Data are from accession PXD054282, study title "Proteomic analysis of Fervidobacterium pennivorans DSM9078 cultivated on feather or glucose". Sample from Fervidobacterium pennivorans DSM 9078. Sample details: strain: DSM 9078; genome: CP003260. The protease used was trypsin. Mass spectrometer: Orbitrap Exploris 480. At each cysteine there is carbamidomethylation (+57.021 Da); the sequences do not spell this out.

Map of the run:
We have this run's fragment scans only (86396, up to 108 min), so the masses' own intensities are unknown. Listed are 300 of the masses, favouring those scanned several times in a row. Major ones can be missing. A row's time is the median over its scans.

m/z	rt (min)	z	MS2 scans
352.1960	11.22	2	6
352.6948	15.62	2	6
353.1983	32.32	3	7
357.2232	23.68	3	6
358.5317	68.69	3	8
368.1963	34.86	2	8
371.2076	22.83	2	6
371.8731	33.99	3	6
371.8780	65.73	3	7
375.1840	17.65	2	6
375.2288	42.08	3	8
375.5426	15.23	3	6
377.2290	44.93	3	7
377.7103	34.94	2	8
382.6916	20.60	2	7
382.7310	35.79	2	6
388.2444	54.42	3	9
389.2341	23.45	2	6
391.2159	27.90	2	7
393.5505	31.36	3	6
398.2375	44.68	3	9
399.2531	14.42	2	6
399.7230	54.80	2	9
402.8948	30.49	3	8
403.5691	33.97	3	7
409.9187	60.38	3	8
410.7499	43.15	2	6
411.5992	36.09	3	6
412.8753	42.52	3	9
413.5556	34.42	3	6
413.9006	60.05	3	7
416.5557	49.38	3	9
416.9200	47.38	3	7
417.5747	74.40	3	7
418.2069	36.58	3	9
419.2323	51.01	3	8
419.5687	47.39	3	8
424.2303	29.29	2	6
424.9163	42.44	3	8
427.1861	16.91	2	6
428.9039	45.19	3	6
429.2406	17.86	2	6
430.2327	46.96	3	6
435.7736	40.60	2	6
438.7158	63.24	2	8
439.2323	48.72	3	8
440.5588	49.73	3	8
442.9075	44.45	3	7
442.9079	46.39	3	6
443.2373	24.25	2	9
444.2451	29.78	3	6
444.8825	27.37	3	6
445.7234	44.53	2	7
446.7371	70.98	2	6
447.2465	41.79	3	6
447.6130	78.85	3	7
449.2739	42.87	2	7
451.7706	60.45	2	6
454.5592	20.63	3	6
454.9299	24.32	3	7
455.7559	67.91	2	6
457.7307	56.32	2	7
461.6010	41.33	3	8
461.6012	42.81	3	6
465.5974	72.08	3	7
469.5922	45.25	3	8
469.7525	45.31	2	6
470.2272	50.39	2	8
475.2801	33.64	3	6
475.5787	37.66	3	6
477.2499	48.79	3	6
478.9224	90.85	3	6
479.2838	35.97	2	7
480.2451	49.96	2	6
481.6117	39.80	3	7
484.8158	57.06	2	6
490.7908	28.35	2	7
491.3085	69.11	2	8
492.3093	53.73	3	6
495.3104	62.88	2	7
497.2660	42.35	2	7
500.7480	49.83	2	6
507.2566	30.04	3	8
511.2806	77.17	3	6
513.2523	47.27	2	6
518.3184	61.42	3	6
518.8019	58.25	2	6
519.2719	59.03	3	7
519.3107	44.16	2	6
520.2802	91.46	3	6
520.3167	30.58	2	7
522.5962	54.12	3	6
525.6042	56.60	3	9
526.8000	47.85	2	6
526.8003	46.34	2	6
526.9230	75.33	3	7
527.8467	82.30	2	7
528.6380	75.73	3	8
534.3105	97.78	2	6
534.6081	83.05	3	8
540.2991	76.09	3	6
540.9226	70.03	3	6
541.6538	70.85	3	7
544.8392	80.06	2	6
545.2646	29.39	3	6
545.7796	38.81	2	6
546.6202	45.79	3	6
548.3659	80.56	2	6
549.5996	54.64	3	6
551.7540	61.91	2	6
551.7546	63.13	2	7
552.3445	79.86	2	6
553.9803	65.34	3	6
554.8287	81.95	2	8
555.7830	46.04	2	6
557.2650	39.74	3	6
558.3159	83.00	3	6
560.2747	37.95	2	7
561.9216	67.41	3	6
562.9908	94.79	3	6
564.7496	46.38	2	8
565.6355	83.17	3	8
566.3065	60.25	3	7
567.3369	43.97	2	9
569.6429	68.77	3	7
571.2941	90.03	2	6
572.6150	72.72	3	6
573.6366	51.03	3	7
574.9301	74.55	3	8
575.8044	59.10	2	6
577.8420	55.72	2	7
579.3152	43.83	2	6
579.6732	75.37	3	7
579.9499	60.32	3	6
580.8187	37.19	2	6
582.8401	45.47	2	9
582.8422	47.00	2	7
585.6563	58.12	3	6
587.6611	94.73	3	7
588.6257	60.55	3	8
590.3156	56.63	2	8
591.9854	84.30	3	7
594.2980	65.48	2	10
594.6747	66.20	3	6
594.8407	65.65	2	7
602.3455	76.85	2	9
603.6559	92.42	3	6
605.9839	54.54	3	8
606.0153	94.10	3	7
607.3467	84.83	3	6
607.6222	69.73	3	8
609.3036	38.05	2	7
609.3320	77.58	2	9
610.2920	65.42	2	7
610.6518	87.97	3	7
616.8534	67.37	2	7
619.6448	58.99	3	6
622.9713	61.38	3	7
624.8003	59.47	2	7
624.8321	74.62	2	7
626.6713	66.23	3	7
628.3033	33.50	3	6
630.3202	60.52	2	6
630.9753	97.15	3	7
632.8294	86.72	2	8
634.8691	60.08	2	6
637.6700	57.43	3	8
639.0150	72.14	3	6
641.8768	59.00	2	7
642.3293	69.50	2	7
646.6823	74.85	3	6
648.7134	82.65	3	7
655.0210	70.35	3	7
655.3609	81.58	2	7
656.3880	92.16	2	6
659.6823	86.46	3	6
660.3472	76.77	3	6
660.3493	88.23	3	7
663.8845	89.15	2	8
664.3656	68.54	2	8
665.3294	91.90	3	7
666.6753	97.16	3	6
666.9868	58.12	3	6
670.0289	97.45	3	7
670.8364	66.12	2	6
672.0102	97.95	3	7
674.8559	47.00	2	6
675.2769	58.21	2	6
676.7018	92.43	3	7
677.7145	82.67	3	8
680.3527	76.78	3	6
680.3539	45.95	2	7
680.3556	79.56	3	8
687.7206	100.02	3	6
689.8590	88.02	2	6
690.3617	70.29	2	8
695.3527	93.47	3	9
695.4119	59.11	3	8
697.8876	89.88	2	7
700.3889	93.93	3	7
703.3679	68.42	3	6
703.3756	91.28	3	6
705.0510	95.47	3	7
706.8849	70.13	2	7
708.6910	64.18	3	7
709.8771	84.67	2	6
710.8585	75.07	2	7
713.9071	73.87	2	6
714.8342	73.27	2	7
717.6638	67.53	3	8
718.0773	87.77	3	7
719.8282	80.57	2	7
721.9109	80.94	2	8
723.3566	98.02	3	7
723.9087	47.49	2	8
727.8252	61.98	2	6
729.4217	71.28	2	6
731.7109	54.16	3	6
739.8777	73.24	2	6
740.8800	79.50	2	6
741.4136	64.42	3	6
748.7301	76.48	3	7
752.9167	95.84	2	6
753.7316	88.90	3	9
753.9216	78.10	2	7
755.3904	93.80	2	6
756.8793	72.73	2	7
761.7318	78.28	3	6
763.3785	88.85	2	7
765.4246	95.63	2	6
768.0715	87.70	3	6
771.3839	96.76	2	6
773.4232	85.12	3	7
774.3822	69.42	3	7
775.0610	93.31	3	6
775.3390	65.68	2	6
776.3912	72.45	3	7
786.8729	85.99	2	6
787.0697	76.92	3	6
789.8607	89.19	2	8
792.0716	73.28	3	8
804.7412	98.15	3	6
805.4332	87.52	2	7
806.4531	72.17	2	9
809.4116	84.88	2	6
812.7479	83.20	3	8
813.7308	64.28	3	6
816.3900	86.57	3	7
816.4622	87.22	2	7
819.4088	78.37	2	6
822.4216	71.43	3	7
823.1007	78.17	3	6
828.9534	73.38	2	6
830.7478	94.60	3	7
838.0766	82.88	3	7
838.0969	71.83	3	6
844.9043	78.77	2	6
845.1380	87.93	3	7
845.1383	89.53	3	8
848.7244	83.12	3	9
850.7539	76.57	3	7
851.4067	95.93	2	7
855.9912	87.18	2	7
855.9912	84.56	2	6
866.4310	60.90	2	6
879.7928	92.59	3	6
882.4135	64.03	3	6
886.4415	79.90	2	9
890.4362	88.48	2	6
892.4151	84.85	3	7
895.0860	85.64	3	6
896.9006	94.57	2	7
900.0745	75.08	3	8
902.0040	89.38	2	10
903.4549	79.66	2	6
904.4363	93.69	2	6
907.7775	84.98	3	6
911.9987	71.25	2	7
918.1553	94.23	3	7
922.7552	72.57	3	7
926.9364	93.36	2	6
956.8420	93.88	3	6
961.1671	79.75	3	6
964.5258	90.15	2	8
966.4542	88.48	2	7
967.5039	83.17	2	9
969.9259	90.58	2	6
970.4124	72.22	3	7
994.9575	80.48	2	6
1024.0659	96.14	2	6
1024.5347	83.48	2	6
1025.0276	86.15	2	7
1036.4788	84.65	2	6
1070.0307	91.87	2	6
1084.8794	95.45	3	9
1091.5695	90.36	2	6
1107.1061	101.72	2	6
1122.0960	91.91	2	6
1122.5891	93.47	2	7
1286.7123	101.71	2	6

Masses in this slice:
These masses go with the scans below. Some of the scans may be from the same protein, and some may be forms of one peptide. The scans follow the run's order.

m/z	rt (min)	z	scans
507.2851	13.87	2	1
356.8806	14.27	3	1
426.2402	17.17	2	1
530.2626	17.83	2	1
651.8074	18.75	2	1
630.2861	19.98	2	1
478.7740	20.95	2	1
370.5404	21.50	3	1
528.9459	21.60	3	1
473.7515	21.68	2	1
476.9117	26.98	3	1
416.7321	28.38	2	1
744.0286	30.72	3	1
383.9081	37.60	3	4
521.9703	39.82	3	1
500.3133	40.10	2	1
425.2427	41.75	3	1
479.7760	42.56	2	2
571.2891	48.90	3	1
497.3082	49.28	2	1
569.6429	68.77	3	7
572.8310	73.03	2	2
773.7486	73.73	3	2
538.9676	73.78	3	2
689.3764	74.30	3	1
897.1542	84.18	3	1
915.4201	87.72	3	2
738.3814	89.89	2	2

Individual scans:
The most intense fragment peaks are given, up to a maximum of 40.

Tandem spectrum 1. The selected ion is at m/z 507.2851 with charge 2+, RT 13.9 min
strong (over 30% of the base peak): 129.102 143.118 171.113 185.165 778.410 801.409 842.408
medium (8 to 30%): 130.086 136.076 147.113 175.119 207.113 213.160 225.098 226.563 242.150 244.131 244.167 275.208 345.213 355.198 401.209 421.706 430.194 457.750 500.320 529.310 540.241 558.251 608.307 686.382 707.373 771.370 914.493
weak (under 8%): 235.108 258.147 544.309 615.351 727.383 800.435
Putative peptide: VIDADKQPK
Chance of being right: 99%
Marked peaks: 185.165 -> a2, 801.409 -> y7, 129.102 -> y1-H2O, 147.113 -> y1, 213.160 -> b2, 244.167 -> y2, 401.209 -> y7^2, 686.382 -> y6, 457.750 -> y8^2, 242.150 -> y4-NH3^2, 500.320 -> y4, 430.194 -> DADK internal, 914.493 -> y8, 355.198 -> y3-NH3, 130.086 -> y1-NH3, 615.351 -> y5

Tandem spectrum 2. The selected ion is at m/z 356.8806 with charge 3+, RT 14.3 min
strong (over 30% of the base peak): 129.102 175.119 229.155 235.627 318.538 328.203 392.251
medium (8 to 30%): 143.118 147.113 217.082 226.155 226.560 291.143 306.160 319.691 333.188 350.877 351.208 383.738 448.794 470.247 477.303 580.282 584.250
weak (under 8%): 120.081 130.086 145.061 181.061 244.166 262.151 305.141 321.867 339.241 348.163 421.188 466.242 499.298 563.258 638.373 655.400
Putative peptide: DGLKPVQRR
Chance of being right: 99%
Marked peaks: 328.203 -> y5^2, 392.251 -> y6^2, 318.538 -> y8^3, 175.119 -> y1, 477.303 -> y8^2, 226.155 -> KP internal, 448.794 -> y7^2, 351.208 -> parent-NH3^3, 319.691 -> y5-NH3^2, 350.877 -> parent-H2O^3, 383.738 -> y6-NH3^2, 145.061 -> a2, 638.373 -> y5-NH3, 339.241 -> LKP internal, 655.400 -> y5

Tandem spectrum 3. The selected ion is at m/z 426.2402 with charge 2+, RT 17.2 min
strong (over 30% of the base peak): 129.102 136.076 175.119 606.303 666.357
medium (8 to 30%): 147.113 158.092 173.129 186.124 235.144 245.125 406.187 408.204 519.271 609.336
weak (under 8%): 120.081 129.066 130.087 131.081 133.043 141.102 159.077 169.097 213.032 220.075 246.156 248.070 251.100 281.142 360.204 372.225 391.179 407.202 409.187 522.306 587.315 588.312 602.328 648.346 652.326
Putative peptide: GKGSFTVR
Chance of being right: 98%
Marked peaks: 666.357 -> y6, 175.119 -> y1, 186.124 -> b2, 158.092 -> y1-NH3, 609.336 -> y5, 169.097 -> b2-NH3, 120.081 -> imm(F), 522.306 -> y4, 648.346 -> y6-H2O

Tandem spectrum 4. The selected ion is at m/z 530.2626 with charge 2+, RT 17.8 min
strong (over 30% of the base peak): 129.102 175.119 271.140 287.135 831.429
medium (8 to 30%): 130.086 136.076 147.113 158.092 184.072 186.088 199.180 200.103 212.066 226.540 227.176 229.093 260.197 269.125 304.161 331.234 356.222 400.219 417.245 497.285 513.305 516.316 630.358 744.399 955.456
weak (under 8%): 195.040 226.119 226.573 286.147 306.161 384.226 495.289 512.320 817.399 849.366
Putative peptide: NNSNNVIER
Chance of being right: 99%
Marked peaks: 175.119 -> y1, 831.429 -> y7, 287.135 -> y2-NH3, 417.245 -> y3, 304.161 -> y2, 744.399 -> y6, 212.066 -> b2-NH3, 630.358 -> y5, 229.093 -> b2, 400.219 -> y3-NH3, 158.092 -> y1-NH3, 516.316 -> y4, 286.147 -> y2-H2O

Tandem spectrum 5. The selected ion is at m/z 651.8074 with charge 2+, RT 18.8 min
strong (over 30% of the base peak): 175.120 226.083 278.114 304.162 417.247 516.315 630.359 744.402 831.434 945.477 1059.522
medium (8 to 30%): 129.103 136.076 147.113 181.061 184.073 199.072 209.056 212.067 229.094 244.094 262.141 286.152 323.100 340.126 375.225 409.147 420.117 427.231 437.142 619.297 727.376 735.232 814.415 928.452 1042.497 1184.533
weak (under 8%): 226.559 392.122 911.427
Against scan 4, this peptide measures about 243.09 Da heavier. The peaks in common include scan 4's y1, y2, y3, y4, y5, y6 and y7.
Putative peptide: ENNNSNNVIER
Chance of being right: 99%
Marked peaks: 417.247 -> y3, 831.434 -> y7, 175.120 -> y1, 304.162 -> y2, 744.402 -> y6, 945.477 -> y8, 1059.522 -> y9, 630.359 -> y5, 226.083 -> b2-H2O, 516.315 -> y4, 244.094 -> b2, 928.452 -> y8-NH3, 1042.497 -> y9-NH3, 229.094 -> NN internal, 340.126 -> b3-H2O, 814.415 -> y7-NH3, 727.376 -> y6-NH3, 286.152 -> y2-H2O

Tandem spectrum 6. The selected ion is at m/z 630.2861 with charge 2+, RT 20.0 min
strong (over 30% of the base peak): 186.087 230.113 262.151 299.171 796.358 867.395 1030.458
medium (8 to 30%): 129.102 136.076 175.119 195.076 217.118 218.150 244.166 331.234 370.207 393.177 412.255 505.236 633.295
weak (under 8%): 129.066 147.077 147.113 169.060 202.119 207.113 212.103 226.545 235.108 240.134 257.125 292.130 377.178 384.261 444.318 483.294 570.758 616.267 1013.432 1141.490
Putative peptide: TQYAYQQDSR
Chance of being right: 99%
Marked peaks: 1030.458 -> y8, 230.113 -> b2, 867.395 -> y7, 796.358 -> y6, 262.151 -> y2, 136.076 -> imm(Y), 633.295 -> y5, 393.177 -> b3, 505.236 -> y4, 175.119 -> y1, 212.103 -> b2-H2O, 202.119 -> a2, 1141.490 -> y9-NH3, 377.178 -> y3, 257.125 -> QQ internal, 616.267 -> y5-NH3, 207.113 -> YA-CO internal, 292.130 -> QY internal, 235.108 -> YA internal, 570.758 -> y9-H2O^2, 1013.432 -> y8-NH3

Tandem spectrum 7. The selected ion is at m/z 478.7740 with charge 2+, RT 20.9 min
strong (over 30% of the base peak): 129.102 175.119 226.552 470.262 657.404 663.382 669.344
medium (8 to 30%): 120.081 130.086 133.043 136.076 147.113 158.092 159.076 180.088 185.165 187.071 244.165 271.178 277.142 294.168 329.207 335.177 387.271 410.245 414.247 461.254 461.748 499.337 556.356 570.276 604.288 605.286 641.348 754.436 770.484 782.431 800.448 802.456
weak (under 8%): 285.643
Putative peptide: HRFEVIR
Chance of being right: 99%
Marked peaks: 175.119 -> y1, 470.262 -> parent-NH3^2, 663.382 -> y5, 669.344 -> b5, 570.276 -> b4, 277.142 -> b2-NH3, 782.431 -> b6, 754.436 -> a6, 802.456 -> y6-NH3, 158.092 -> y1-NH3, 120.081 -> imm(F), 387.271 -> y3, 294.168 -> b2, 335.177 -> b5^2, 410.245 -> y6^2, 271.178 -> y2-NH3, 641.348 -> a5, 285.643 -> b4^2
Looks chimeric with: DALTGPVKR, charge 2, m/z 478.78; its peaks: 187.071 -> b2, 499.337 -> y4, 556.356 -> y5, 657.404 -> y6, 770.484 -> y7

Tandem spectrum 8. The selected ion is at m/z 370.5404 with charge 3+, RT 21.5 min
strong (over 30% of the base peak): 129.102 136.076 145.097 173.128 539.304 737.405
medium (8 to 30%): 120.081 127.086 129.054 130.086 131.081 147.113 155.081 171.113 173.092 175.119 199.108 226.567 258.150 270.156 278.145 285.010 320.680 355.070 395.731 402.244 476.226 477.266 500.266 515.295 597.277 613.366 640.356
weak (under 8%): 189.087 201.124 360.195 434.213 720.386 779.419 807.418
Putative peptide: ATSIPTHNLR
Chance of being right: 99%
Marked peaks: 737.405 -> y6, 173.128 -> SI-CO internal, 145.097 -> a2, 539.304 -> y4, 640.356 -> y5, 175.119 -> y1, 270.156 -> y4^2, 173.092 -> b2, 320.680 -> y5^2, 402.244 -> y3, 171.113 -> PT-CO internal, 199.108 -> PT internal, 155.081 -> b2-H2O, 189.087 -> TS internal, 201.124 -> SI internal, 720.386 -> y6-NH3

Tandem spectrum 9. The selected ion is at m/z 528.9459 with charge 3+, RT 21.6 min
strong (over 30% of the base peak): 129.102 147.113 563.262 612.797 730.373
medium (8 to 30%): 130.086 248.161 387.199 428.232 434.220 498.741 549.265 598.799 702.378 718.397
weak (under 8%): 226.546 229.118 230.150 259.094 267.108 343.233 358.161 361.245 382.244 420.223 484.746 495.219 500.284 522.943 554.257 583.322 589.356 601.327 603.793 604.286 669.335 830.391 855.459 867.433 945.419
Putative peptide: RTEITEHEEVITK
Chance of being right: 99%
Marked peaks: 563.262 -> b9^2, 612.797 -> b10^2, 129.102 -> y1-H2O, 730.373 -> b6, 147.113 -> y1, 498.741 -> b8^2, 130.086 -> y1-NH3, 248.161 -> y2, 434.220 -> b7^2, 718.397 -> y6, 428.232 -> y7^2, 387.199 -> b3, 702.378 -> a6, 500.284 -> b4, 522.943 -> parent-H2O^3, 230.150 -> y2-H2O, 601.327 -> b5, 554.257 -> b9-H2O^2, 583.322 -> b5-H2O, 867.433 -> b7, 589.356 -> y5, 358.161 -> EEV internal, 669.335 -> b11^2, 855.459 -> y7, 361.245 -> y3, 603.793 -> b10-H2O^2, 267.108 -> EH internal, 343.233 -> y3-H2O, 604.286 -> b10-NH3^2, 259.094 -> EE internal, 229.118 -> EV internal, 495.219 -> HEEV internal

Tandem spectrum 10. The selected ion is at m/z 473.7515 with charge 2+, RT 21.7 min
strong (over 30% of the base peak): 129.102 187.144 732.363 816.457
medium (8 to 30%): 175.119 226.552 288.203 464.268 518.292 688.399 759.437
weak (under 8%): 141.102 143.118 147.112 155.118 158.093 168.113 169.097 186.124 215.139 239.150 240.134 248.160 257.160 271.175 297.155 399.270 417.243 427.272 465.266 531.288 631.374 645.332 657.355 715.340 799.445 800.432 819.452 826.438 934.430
Putative peptide: TLSNNELR
Chance of being right: 99%
Marked peaks: 187.144 -> a2, 732.363 -> y6, 288.203 -> y2, 175.119 -> y1, 271.175 -> y2-NH3, 158.093 -> y1-NH3, 215.139 -> b2, 645.332 -> y5, 417.243 -> y3, 531.288 -> y4, 715.340 -> y6-NH3

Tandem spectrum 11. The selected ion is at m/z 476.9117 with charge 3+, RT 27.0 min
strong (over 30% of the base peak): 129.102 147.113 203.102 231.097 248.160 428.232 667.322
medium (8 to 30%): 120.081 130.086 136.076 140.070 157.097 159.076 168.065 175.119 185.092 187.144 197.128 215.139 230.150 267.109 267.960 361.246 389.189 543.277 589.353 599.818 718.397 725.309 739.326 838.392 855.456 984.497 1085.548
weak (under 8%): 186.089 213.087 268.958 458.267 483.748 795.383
Against scan 9, the neutral mass is about 156.10 Da lighter. The peaks in common include scan 9's y1, y2, y3, y5, y6, y7 and y7^2. Shifted by that mass: that scan's b3 to 231.097 (b2 here).
Putative peptide: TEITEHEEVITK
Chance of being right: 99%
Marked peaks: 203.102 -> a2, 129.102 -> y1-H2O, 231.097 -> b2, 147.113 -> y1, 248.160 -> y2, 428.232 -> y7^2, 543.277 -> y9^2, 130.086 -> y1-NH3, 215.139 -> IT internal, 855.456 -> y7, 599.818 -> y10^2, 718.397 -> y6, 197.128 -> IT-H2O internal, 187.144 -> IT-CO internal, 230.150 -> y2-H2O, 589.353 -> y5, 1085.548 -> y9, 267.109 -> EH internal, 361.246 -> y3, 984.497 -> y8, 213.087 -> b2-H2O, 483.748 -> y8-H2O^2

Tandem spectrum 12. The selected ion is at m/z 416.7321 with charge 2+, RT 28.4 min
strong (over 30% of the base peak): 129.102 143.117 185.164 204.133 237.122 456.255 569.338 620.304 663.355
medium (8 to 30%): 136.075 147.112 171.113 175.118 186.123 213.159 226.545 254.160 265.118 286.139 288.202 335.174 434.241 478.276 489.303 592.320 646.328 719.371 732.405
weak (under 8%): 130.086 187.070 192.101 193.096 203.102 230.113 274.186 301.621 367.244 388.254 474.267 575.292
Putative peptide: IVGEVMGK
Chance of being right: 95%
Marked peaks: 185.164 -> a2, 620.304 -> y6, 204.133 -> y2, 129.102 -> y1-H2O, 335.174 -> y3, 286.139 -> VGE internal, 719.371 -> y7, 147.112 -> y1, 213.159 -> b2, 434.241 -> y4, 186.123 -> y2-H2O, 130.086 -> y1-NH3

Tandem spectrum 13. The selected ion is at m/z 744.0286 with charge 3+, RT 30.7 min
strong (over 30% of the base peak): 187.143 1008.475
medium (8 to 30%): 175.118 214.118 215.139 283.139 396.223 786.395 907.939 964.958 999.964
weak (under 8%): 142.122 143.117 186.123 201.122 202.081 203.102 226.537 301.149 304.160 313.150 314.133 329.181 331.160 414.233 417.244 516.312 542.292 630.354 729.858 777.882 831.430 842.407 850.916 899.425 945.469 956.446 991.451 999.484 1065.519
Relative to scan 5, the neutral mass is about 927.46 Da heavier. Shared peaks include that scan's y1, y2, y3, y4, y5, y7 and y8.
Putative peptide: TLSNNELRENNNSNNVIER
Chance of being right: 99%
Marked peaks: 187.143 -> a2, 1008.475 -> y17^2, 999.964 -> y17-NH3^2, 215.139 -> b2, 964.958 -> y16^2, 214.118 -> NV internal, 175.118 -> y1, 786.395 -> y13^2, 907.939 -> y15^2, 831.430 -> y7, 186.123 -> NV-CO internal, 417.244 -> y3, 850.916 -> y14^2, 201.122 -> LS internal, 956.446 -> y16-NH3^2, 630.354 -> y5, 945.469 -> y8, 202.081 -> SN internal, 899.425 -> y15-NH3^2, 304.160 -> y2, 729.858 -> y12^2, 842.407 -> y14-NH3^2, 516.312 -> y4, 777.882 -> y13-NH3^2

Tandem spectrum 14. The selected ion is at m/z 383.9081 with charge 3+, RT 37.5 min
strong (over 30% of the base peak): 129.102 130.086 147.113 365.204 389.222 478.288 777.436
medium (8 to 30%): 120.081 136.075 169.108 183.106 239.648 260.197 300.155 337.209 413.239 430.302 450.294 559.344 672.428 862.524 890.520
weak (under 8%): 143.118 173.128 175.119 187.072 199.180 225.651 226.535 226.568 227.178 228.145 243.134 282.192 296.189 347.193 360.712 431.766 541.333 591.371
Putative peptide: RAHILEGLIK
Chance of being right: 99%
Marked peaks: 365.204 -> b3, 129.102 -> y1-H2O, 147.113 -> y1, 130.086 -> y1-NH3, 389.222 -> b7^2, 777.436 -> b7, 478.288 -> b4, 300.155 -> LEG internal, 672.428 -> y6, 183.106 -> b3^2, 559.344 -> y5, 260.197 -> y2, 862.524 -> a8, 239.648 -> b4^2, 890.520 -> b8, 337.209 -> a3, 450.294 -> a4, 430.302 -> y4, 413.239 -> ILEG internal, 360.712 -> b6^2, 347.193 -> b3-H2O, 296.189 -> b5^2, 187.072 -> EG internal, 228.145 -> b2, 243.134 -> LE internal, 541.333 -> y5-H2O, 591.371 -> b5

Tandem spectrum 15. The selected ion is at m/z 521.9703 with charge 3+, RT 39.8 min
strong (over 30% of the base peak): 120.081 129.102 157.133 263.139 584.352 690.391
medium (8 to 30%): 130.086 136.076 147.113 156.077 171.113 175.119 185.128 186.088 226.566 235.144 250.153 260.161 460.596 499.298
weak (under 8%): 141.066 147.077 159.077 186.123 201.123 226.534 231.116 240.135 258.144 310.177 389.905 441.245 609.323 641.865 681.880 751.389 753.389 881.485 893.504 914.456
Putative peptide: AIPDVRDGLKPVQR
Chance of being right: 90%
Marked peaks: 690.391 -> y12^2, 157.133 -> a2, 584.352 -> y10^2, 499.298 -> y4, 460.596 -> y12^3, 175.119 -> y1, 250.153 -> y4^2, 185.128 -> b2, 681.880 -> y12-NH3^2, 641.865 -> y11^2

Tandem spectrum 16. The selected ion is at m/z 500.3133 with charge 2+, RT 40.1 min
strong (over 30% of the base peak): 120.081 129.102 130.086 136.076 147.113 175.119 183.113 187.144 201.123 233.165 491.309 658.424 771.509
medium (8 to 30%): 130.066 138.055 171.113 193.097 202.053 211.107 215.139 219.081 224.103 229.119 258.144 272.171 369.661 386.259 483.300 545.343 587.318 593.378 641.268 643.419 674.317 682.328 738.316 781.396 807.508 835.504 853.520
Putative peptide: EVLLRLEK
Chance of being right: 99%
Marked peaks: 201.123 -> a2, 129.102 -> y1-H2O, 771.509 -> y6, 147.113 -> y1, 658.424 -> y5, 491.309 -> parent-H2O^2, 130.086 -> y1-NH3, 229.119 -> b2, 835.504 -> b7-H2O, 386.259 -> y6^2, 545.343 -> y4, 853.520 -> b7, 593.378 -> b5-H2O, 211.107 -> b2-H2O, 258.144 -> y2-H2O

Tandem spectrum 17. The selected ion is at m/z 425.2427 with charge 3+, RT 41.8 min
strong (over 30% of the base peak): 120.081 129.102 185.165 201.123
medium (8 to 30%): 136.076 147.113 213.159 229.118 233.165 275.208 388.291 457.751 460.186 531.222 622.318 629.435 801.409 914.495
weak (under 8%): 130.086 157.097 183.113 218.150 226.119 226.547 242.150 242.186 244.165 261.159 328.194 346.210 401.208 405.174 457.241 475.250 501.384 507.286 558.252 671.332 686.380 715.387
Relative to scan 1, this peptide measures about 260.15 Da heavier. The peaks in common include scan 1's y1, y2, y6, y7, y7^2, y8 and y8^2.
Putative peptide: FLVIDADKQPK
Chance of being right: 99%
Marked peaks: 120.081 -> imm(F), 201.123 -> ID-CO internal, 129.102 -> y1-H2O, 185.165 -> LV-CO internal, 801.409 -> y7, 233.165 -> a2, 147.113 -> y1, 213.159 -> LV internal, 229.118 -> ID internal, 457.751 -> y8^2, 914.495 -> y8, 242.150 -> y4-NH3^2, 130.086 -> y1-NH3, 244.165 -> y2, 686.380 -> y6, 261.159 -> b2, 507.286 -> y9^2, 226.119 -> QP internal, 401.208 -> y7^2

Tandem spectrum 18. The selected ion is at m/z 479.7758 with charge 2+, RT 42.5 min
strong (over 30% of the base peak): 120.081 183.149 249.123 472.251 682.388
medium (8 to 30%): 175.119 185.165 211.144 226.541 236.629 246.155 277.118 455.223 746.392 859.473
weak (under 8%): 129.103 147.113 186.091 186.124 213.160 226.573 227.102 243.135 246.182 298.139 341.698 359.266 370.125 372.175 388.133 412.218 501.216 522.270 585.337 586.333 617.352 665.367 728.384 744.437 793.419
Putative peptide: VLEEELVK
Chance of being right: 90%
Marked peaks: 185.165 -> a2, 746.392 -> y6, 859.473 -> y7, 213.160 -> b2, 129.103 -> y1-H2O, 617.352 -> y5, 728.384 -> y6-H2O, 147.113 -> y1, 246.182 -> y2, 359.266 -> y3

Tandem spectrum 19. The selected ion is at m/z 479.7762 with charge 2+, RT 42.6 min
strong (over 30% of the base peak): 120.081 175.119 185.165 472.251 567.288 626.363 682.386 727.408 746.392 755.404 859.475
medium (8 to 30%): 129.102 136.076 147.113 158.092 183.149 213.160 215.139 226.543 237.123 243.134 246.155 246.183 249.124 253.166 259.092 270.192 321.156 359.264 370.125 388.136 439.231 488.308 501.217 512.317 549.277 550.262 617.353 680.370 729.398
The same precursor as scan 18 and at about the same time. Shared peaks include that scan's b2, y1, y2, y3, y5, y6 and y7.
Putative peptide: VLEEELVK
Chance of being right: 99%
Marked peaks: 185.165 -> a2, 746.392 -> y6, 859.475 -> y7, 213.160 -> b2, 129.102 -> y1-H2O, 147.113 -> y1, 501.217 -> LEEE internal, 617.353 -> y5, 388.136 -> EEE internal, 246.183 -> y2, 370.125 -> EEE-H2O internal, 488.308 -> y4, 359.264 -> y3

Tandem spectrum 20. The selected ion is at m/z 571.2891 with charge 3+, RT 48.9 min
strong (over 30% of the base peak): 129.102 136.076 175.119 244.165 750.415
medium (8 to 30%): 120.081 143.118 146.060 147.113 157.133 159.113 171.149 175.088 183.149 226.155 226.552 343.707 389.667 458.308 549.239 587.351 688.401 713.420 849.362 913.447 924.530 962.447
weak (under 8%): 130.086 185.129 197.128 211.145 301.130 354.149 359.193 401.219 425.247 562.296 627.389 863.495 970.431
Putative peptide: YHPHGDAAIYEALVR
Chance of being right: 99%
Marked peaks: 136.076 -> imm(Y), 175.119 -> y1, 750.415 -> y6, 849.362 -> b8, 587.351 -> y5, 458.308 -> y4, 962.447 -> b9, 549.239 -> PHGDAA internal, 389.667 -> b7^2, 863.495 -> y7, 301.130 -> b2, 354.149 -> b6^2

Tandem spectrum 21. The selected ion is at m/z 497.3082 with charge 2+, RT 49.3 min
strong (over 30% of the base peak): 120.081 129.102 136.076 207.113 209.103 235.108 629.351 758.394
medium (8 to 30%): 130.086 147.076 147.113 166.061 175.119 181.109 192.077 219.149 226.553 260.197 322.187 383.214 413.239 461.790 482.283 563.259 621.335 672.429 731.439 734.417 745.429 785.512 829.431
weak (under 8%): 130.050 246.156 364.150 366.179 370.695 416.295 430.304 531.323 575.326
Against scan 14, this peptide measures about 156.10 Da lighter. Shared peaks include that scan's y1, y2, y4 and y6. Moved by the same mass: scan 14's b3 to 209.103 (b2 here), b4 to 322.187 (b3 here), b7 to 621.335 (b6 here), b8 to 734.417 (b7 here).
Putative peptide: AHILEGLIK
Chance of being right: 99%
Marked peaks: 209.103 -> b2, 129.102 -> y1-H2O, 147.113 -> y1, 785.512 -> y7, 130.086 -> y1-NH3, 181.109 -> a2, 322.187 -> b3, 672.429 -> y6, 461.790 -> y8^2, 621.335 -> b6, 413.239 -> ILEG internal, 260.197 -> y2, 734.417 -> b7, 430.304 -> y4

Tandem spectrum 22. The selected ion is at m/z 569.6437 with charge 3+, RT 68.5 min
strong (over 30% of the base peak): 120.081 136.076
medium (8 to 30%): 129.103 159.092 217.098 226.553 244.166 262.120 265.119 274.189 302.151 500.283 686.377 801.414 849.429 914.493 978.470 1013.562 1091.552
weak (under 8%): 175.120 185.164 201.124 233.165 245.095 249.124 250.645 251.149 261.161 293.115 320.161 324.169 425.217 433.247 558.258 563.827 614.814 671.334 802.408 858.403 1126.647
Relative to scan 17, this peptide measures about 433.20 Da heavier. The peaks in common include scan 17's y2, y6, y7 and y8.
Putative peptide: FNATFLVIDADKQPK
Chance of being right: 99%
Marked peaks: 120.081 -> imm(F), 914.493 -> y8, 801.414 -> y7, 262.120 -> b2, 1013.562 -> y9, 686.377 -> y6, 244.166 -> y2, 302.151 -> ATF-H2O internal, 129.103 -> y1-H2O, 245.095 -> b2-NH3, 1126.647 -> y10, 320.161 -> ATF internal, 563.827 -> y10^2, 433.247 -> ATFL internal
Looks chimeric with: YESVHLEYWPEVR, charge 3, m/z 569.61; its peaks: 175.120 -> y1, 274.189 -> y2, 293.115 -> b2, 500.283 -> y4, 849.429 -> y6, 858.403 -> b7, 978.470 -> y7, 1091.552 -> y8

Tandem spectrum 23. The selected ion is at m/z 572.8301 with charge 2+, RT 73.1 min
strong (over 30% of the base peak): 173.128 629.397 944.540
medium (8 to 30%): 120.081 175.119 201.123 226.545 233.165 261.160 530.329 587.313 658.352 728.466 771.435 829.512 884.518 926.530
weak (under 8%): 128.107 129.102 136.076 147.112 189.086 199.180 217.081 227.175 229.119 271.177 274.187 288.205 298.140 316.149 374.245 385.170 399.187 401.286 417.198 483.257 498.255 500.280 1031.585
Putative peptide: SIDTVVEIIR
Chance of being right: 99%
Marked peaks: 173.128 -> a2, 944.540 -> y8, 629.397 -> y5, 201.123 -> b2, 829.512 -> y7, 728.466 -> y6, 175.119 -> y1, 530.329 -> y4, 926.530 -> y8-H2O, 399.187 -> b4-H2O, 217.081 -> DT internal, 316.149 -> b3, 401.286 -> y3, 199.180 -> II-CO internal, 417.198 -> b4, 298.140 -> b3-H2O, 227.175 -> II internal, 229.119 -> ID internal, 498.255 -> b5-H2O, 189.086 -> DT-CO internal, 271.177 -> y2-NH3, 288.205 -> y2

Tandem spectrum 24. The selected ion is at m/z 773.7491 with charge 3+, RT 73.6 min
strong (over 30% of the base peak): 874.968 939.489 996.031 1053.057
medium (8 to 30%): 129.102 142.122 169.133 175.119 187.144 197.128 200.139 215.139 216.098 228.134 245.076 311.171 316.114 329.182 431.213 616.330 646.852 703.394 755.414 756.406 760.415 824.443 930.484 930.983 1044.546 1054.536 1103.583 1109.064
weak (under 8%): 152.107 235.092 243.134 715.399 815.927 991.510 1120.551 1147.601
Putative peptide: LTNLETQNLQSEYREVLLR
Chance of being right: 99%
Marked peaks: 939.489 -> y15^2, 874.968 -> y14^2, 1053.057 -> y17^2, 996.031 -> y16^2, 175.119 -> y1, 200.139 -> NL-CO internal, 187.144 -> a2, 329.182 -> b3, 824.443 -> y13^2, 930.983 -> y15-NH3^2, 311.171 -> b3-H2O, 215.139 -> b2, 760.415 -> y12^2, 930.484 -> y15-H2O^2, 1103.583 -> y18^2, 216.098 -> TN internal, 197.128 -> b2-H2O, 1044.546 -> y17-NH3^2, 228.134 -> NL internal, 646.852 -> y10^2, 703.394 -> y11^2, 815.927 -> y13-NH3^2, 243.134 -> LE internal, 1147.601 -> y9-NH3

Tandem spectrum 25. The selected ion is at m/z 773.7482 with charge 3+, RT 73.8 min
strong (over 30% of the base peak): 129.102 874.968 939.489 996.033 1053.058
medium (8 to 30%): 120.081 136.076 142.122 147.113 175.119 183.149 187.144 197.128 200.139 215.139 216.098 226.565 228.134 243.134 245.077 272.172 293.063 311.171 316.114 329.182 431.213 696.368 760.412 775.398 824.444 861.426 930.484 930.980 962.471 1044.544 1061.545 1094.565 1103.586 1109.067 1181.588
The same precursor as scan 24 and at about the same time. Shared peaks include scan 24's y1, y12^2, y13^2, y14^2, y15^2, y16^2, y17^2 and y18^2.
Putative peptide: LTNLETQNLQSEYREVLLR
Chance of being right: 90%
Marked peaks: 939.489 -> y15^2, 874.968 -> y14^2, 1053.058 -> y17^2, 996.033 -> y16^2, 824.444 -> y13^2, 175.119 -> y1, 187.144 -> a2, 329.182 -> b3, 200.139 -> NL-CO internal, 311.171 -> b3-H2O, 760.412 -> y12^2, 215.139 -> b2, 930.980 -> y15-NH3^2, 136.076 -> imm(Y), 930.484 -> y15-H2O^2, 228.134 -> NL internal, 1103.586 -> y18^2, 197.128 -> b2-H2O, 1094.565 -> y18-H2O^2, 1044.544 -> y17-NH3^2, 216.098 -> TN internal, 243.134 -> LE internal

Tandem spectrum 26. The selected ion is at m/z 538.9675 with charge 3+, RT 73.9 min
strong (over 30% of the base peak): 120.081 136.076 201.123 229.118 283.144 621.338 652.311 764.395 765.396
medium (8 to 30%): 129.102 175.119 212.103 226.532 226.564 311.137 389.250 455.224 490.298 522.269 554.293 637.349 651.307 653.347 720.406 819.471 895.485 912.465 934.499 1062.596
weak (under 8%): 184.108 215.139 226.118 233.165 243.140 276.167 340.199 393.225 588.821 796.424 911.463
Putative peptide: DLIPNKDVVMTLTR
Chance of being right: 99%
Marked peaks: 201.123 -> a2, 229.118 -> b2, 621.338 -> y5, 490.298 -> y4, 934.499 -> y8, 720.406 -> y6, 637.349 -> y11^2, 175.119 -> y1, 1062.596 -> y9, 819.471 -> y7, 895.485 -> b8, 554.293 -> b10-H2O^2, 455.224 -> PNKD internal, 389.250 -> y3, 796.424 -> b7, 340.199 -> PNK internal, 588.821 -> y10^2, 276.167 -> y2
Looks chimeric with: YFLEEFAR, charge 2, m/z 537.77; its peaks: 311.137 -> b2, 393.225 -> y3, 522.269 -> y4, 651.307 -> y5, 764.395 -> y6, 911.463 -> y7

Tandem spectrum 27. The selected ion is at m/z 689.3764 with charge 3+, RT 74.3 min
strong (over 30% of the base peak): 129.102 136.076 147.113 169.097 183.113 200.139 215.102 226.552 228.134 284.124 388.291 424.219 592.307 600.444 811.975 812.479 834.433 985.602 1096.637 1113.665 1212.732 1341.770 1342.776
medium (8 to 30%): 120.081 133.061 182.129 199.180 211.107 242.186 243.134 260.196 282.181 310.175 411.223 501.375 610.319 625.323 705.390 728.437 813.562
Putative peptide: ILYSMYELGLLHNKPFK
Chance of being right: 35%
Competing matches: something else, probability 65%
Marked peaks: 129.102 -> y1-H2O, 136.076 -> imm(Y), 147.113 -> y1, 199.180 -> a2, 120.081 -> imm(F)
Looks chimeric with: QVVDPAIEVQGDNVVIKLK, charge 3, m/z 688.73; its peaks: 228.134 -> b2, 260.196 -> y2, 388.291 -> y3, 501.375 -> y4, 600.444 -> y5, 610.319 -> b6, 985.602 -> y9, 1113.665 -> y10, 1212.732 -> y11, 1341.770 -> y12

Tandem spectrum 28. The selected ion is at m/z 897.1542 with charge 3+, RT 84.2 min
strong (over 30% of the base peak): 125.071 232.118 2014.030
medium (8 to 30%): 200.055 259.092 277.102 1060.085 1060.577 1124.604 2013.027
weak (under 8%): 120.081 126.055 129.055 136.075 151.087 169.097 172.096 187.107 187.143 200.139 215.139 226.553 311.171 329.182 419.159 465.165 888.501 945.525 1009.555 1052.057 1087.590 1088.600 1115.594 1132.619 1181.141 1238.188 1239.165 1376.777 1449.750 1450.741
Compared with scan 24, this peptide measures about 370.22 Da heavier. Shared peaks include scan 24's b2 and b3. Shifted by that mass, divided by the ion's charge: scan 24's y11^2 to 888.501 (y14^2 here), y12^2 to 945.525 (y15^2 here), y13^2 to 1009.555 (y16^2 here), y14^2 to 1060.085 (y17^2 here), y15^2 to 1124.604 (y18^2 here).
Putative peptide: LTNLETQNLQSEYREVLLRLEK
Chance of being right: 90%
Marked peaks: 2014.030 -> b17-H2O, 1060.085 -> y17^2, 1124.604 -> y18^2, 329.182 -> b3, 945.525 -> y15^2, 1009.555 -> y16^2, 311.171 -> b3-H2O, 1181.141 -> y19^2, 187.143 -> a2, 136.075 -> imm(Y), 215.139 -> b2, 1115.594 -> y18-H2O^2, 888.501 -> y14^2

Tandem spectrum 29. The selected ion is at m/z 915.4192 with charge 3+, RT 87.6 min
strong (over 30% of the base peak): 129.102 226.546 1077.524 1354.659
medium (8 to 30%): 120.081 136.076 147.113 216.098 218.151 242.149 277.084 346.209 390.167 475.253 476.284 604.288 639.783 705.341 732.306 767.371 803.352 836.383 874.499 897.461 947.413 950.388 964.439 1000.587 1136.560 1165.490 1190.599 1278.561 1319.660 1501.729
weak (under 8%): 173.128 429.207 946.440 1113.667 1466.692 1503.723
Putative peptide: NAKDTSDAM[Oxidation]SQLM[Oxidation]EILQMTEEQAK
Chance of being right: 99%
Marked peaks: 129.102 -> y1-H2O, 1077.524 -> y9, 836.383 -> y7, 705.341 -> y6, 964.439 -> y8, 346.209 -> y3, 947.413 -> y8-NH3, 147.113 -> y1, 803.352 -> b8, 1165.490 -> b11, 390.167 -> LM[Oxidation]E internal, 277.084 -> M[Oxidation]E internal, 732.306 -> b7, 1319.660 -> y11, 1190.599 -> y10, 604.288 -> y5, 950.388 -> b9, 475.253 -> y4, 242.149 -> QL internal, 639.783 -> b12^2, 218.151 -> y2, 1278.561 -> b12, 216.098 -> SQ internal, 1466.692 -> y12, 946.440 -> y8-H2O, 429.207 -> b4

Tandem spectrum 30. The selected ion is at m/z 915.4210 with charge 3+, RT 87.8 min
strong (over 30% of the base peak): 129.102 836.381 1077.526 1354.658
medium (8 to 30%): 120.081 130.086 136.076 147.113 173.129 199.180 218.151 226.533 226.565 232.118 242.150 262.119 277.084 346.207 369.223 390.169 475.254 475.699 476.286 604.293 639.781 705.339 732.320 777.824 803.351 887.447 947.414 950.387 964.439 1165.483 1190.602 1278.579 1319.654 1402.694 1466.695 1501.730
Same precursor as scan 29 and at about the same time. Recurring here: scan 29's y5, y6, y7, y8, y9, y10, y11 and y12.
Putative peptide: NAKDTSDAM[Oxidation]SQLM[Oxidation]EILQMTEEQAK
Chance of being right: 99%
Marked peaks: 129.102 -> y1-H2O, 1077.526 -> y9, 836.381 -> y7, 964.439 -> y8, 705.339 -> y6, 947.414 -> y8-NH3, 1190.602 -> y10, 147.113 -> y1, 1319.654 -> y11, 390.169 -> LM[Oxidation]E internal, 1165.483 -> b11, 803.351 -> b8, 475.254 -> y4, 277.084 -> M[Oxidation]E internal, 639.781 -> b12^2, 950.387 -> b9, 346.207 -> y3, 218.151 -> y2, 1278.579 -> b12, 242.150 -> QL internal, 604.293 -> y5, 1466.695 -> y12, 130.086 -> y1-NH3, 475.699 -> b9^2, 777.824 -> b14^2, 1402.694 -> y12-CH4SO, 732.320 -> b7

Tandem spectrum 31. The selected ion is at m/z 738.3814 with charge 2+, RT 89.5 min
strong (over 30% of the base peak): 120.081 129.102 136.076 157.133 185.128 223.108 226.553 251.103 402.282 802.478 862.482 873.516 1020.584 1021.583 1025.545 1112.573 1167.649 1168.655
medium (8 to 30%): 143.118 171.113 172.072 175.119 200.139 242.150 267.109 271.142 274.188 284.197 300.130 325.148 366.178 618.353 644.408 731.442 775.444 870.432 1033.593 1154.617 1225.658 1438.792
Putative peptide: SYLSYSMSVIIGR
Chance of being right: 99%
Marked peaks: 223.108 -> a2, 1112.573 -> y10, 862.482 -> y8, 136.076 -> imm(Y), 251.103 -> b2, 1025.545 -> y9, 175.119 -> y1, 284.197 -> IIG internal, 1225.658 -> y11, 775.444 -> y7, 644.408 -> y6

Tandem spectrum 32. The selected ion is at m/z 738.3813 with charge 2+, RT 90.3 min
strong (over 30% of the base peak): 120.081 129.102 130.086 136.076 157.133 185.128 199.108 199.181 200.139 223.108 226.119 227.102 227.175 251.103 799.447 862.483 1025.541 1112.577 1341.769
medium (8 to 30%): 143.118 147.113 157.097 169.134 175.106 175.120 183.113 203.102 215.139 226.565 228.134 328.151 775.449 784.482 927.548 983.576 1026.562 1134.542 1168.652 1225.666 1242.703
Same precursor as scan 31. The peaks in common include scan 31's b2, y1, y7, y8, y9, y10 and y11.
Putative peptide: SYLSYSMSVIIGR
Chance of being right: 99%
Marked peaks: 223.108 -> a2, 1112.577 -> y10, 136.076 -> imm(Y), 251.103 -> b2, 862.483 -> y8, 1025.541 -> y9, 1225.666 -> y11, 175.120 -> y1, 775.449 -> y7

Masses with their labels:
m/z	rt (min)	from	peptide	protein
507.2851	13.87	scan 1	VIDADKQPK	gyrA
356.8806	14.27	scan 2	DGLKPVQRR	gyrA
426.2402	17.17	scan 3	GKGSFTVR	gyrA
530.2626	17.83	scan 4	NNSNNVIER	gyrA
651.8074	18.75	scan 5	ENNNSNNVIER	gyrA
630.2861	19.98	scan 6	TQYAYQQDSR	gyrA
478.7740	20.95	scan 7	HRFEVIR	gyrA
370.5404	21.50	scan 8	ATSIPTHNLR	gyrA
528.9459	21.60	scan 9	RTEITEHEEVITK	gyrA
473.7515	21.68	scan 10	TLSNNELR	gyrA
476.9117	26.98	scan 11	TEITEHEEVITK	gyrA
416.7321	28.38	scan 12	IVGEVMGK	gyrA
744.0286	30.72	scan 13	TLSNNELRENNNSNNVIER	gyrA
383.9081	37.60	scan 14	RAHILEGLIK	gyrA
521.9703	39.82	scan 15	AIPDVRDGLKPVQR	gyrA
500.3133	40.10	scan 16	EVLLRLEK	gyrA
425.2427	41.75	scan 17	FLVIDADKQPK	gyrA
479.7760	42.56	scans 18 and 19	VLEEELVK	gyrA
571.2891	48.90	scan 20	YHPHGDAAIYEALVR	gyrA
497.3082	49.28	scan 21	AHILEGLIK	gyrA
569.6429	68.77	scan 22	FNATFLVIDADKQPK	gyrA
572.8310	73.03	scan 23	SIDTVVEIIR	gyrA
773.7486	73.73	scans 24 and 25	LTNLETQNLQSEYREVLLR	gyrA
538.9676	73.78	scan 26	DLIPNKDVVMTLTR	gyrA
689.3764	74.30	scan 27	ILYSMYELGLLHNKPFK (only a guess)	gyrA, if the peptide is right
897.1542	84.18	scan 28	LTNLETQNLQSEYREVLLRLEK	gyrA
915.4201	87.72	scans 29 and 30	NAKDTSDAM[Oxidation]SQLM[Oxidation]EILQMTEEQAK	gyrA
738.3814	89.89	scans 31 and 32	SYLSYSMSVIIGR	gyrA

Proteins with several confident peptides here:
- Scans 1, 2, 3, 4, 5, 6, 7, 8, 9, 10, 11, 12, 13, 14, 15, 16, 17, 18, 19, 20, 21, 22, 23, 24, 25, 26, 28, 29, 30, 31 and 32: 27 peptides of DNA gyrase subunit A (gyrA, H9UC65). These scans cover residues 10-64, 86-108, 196-205, 253-260, 344-358, 372-378, 381-400, 404-437, 447-468, 499-511 and 516-529 of its 827 residues. Scan 27 may belong here too.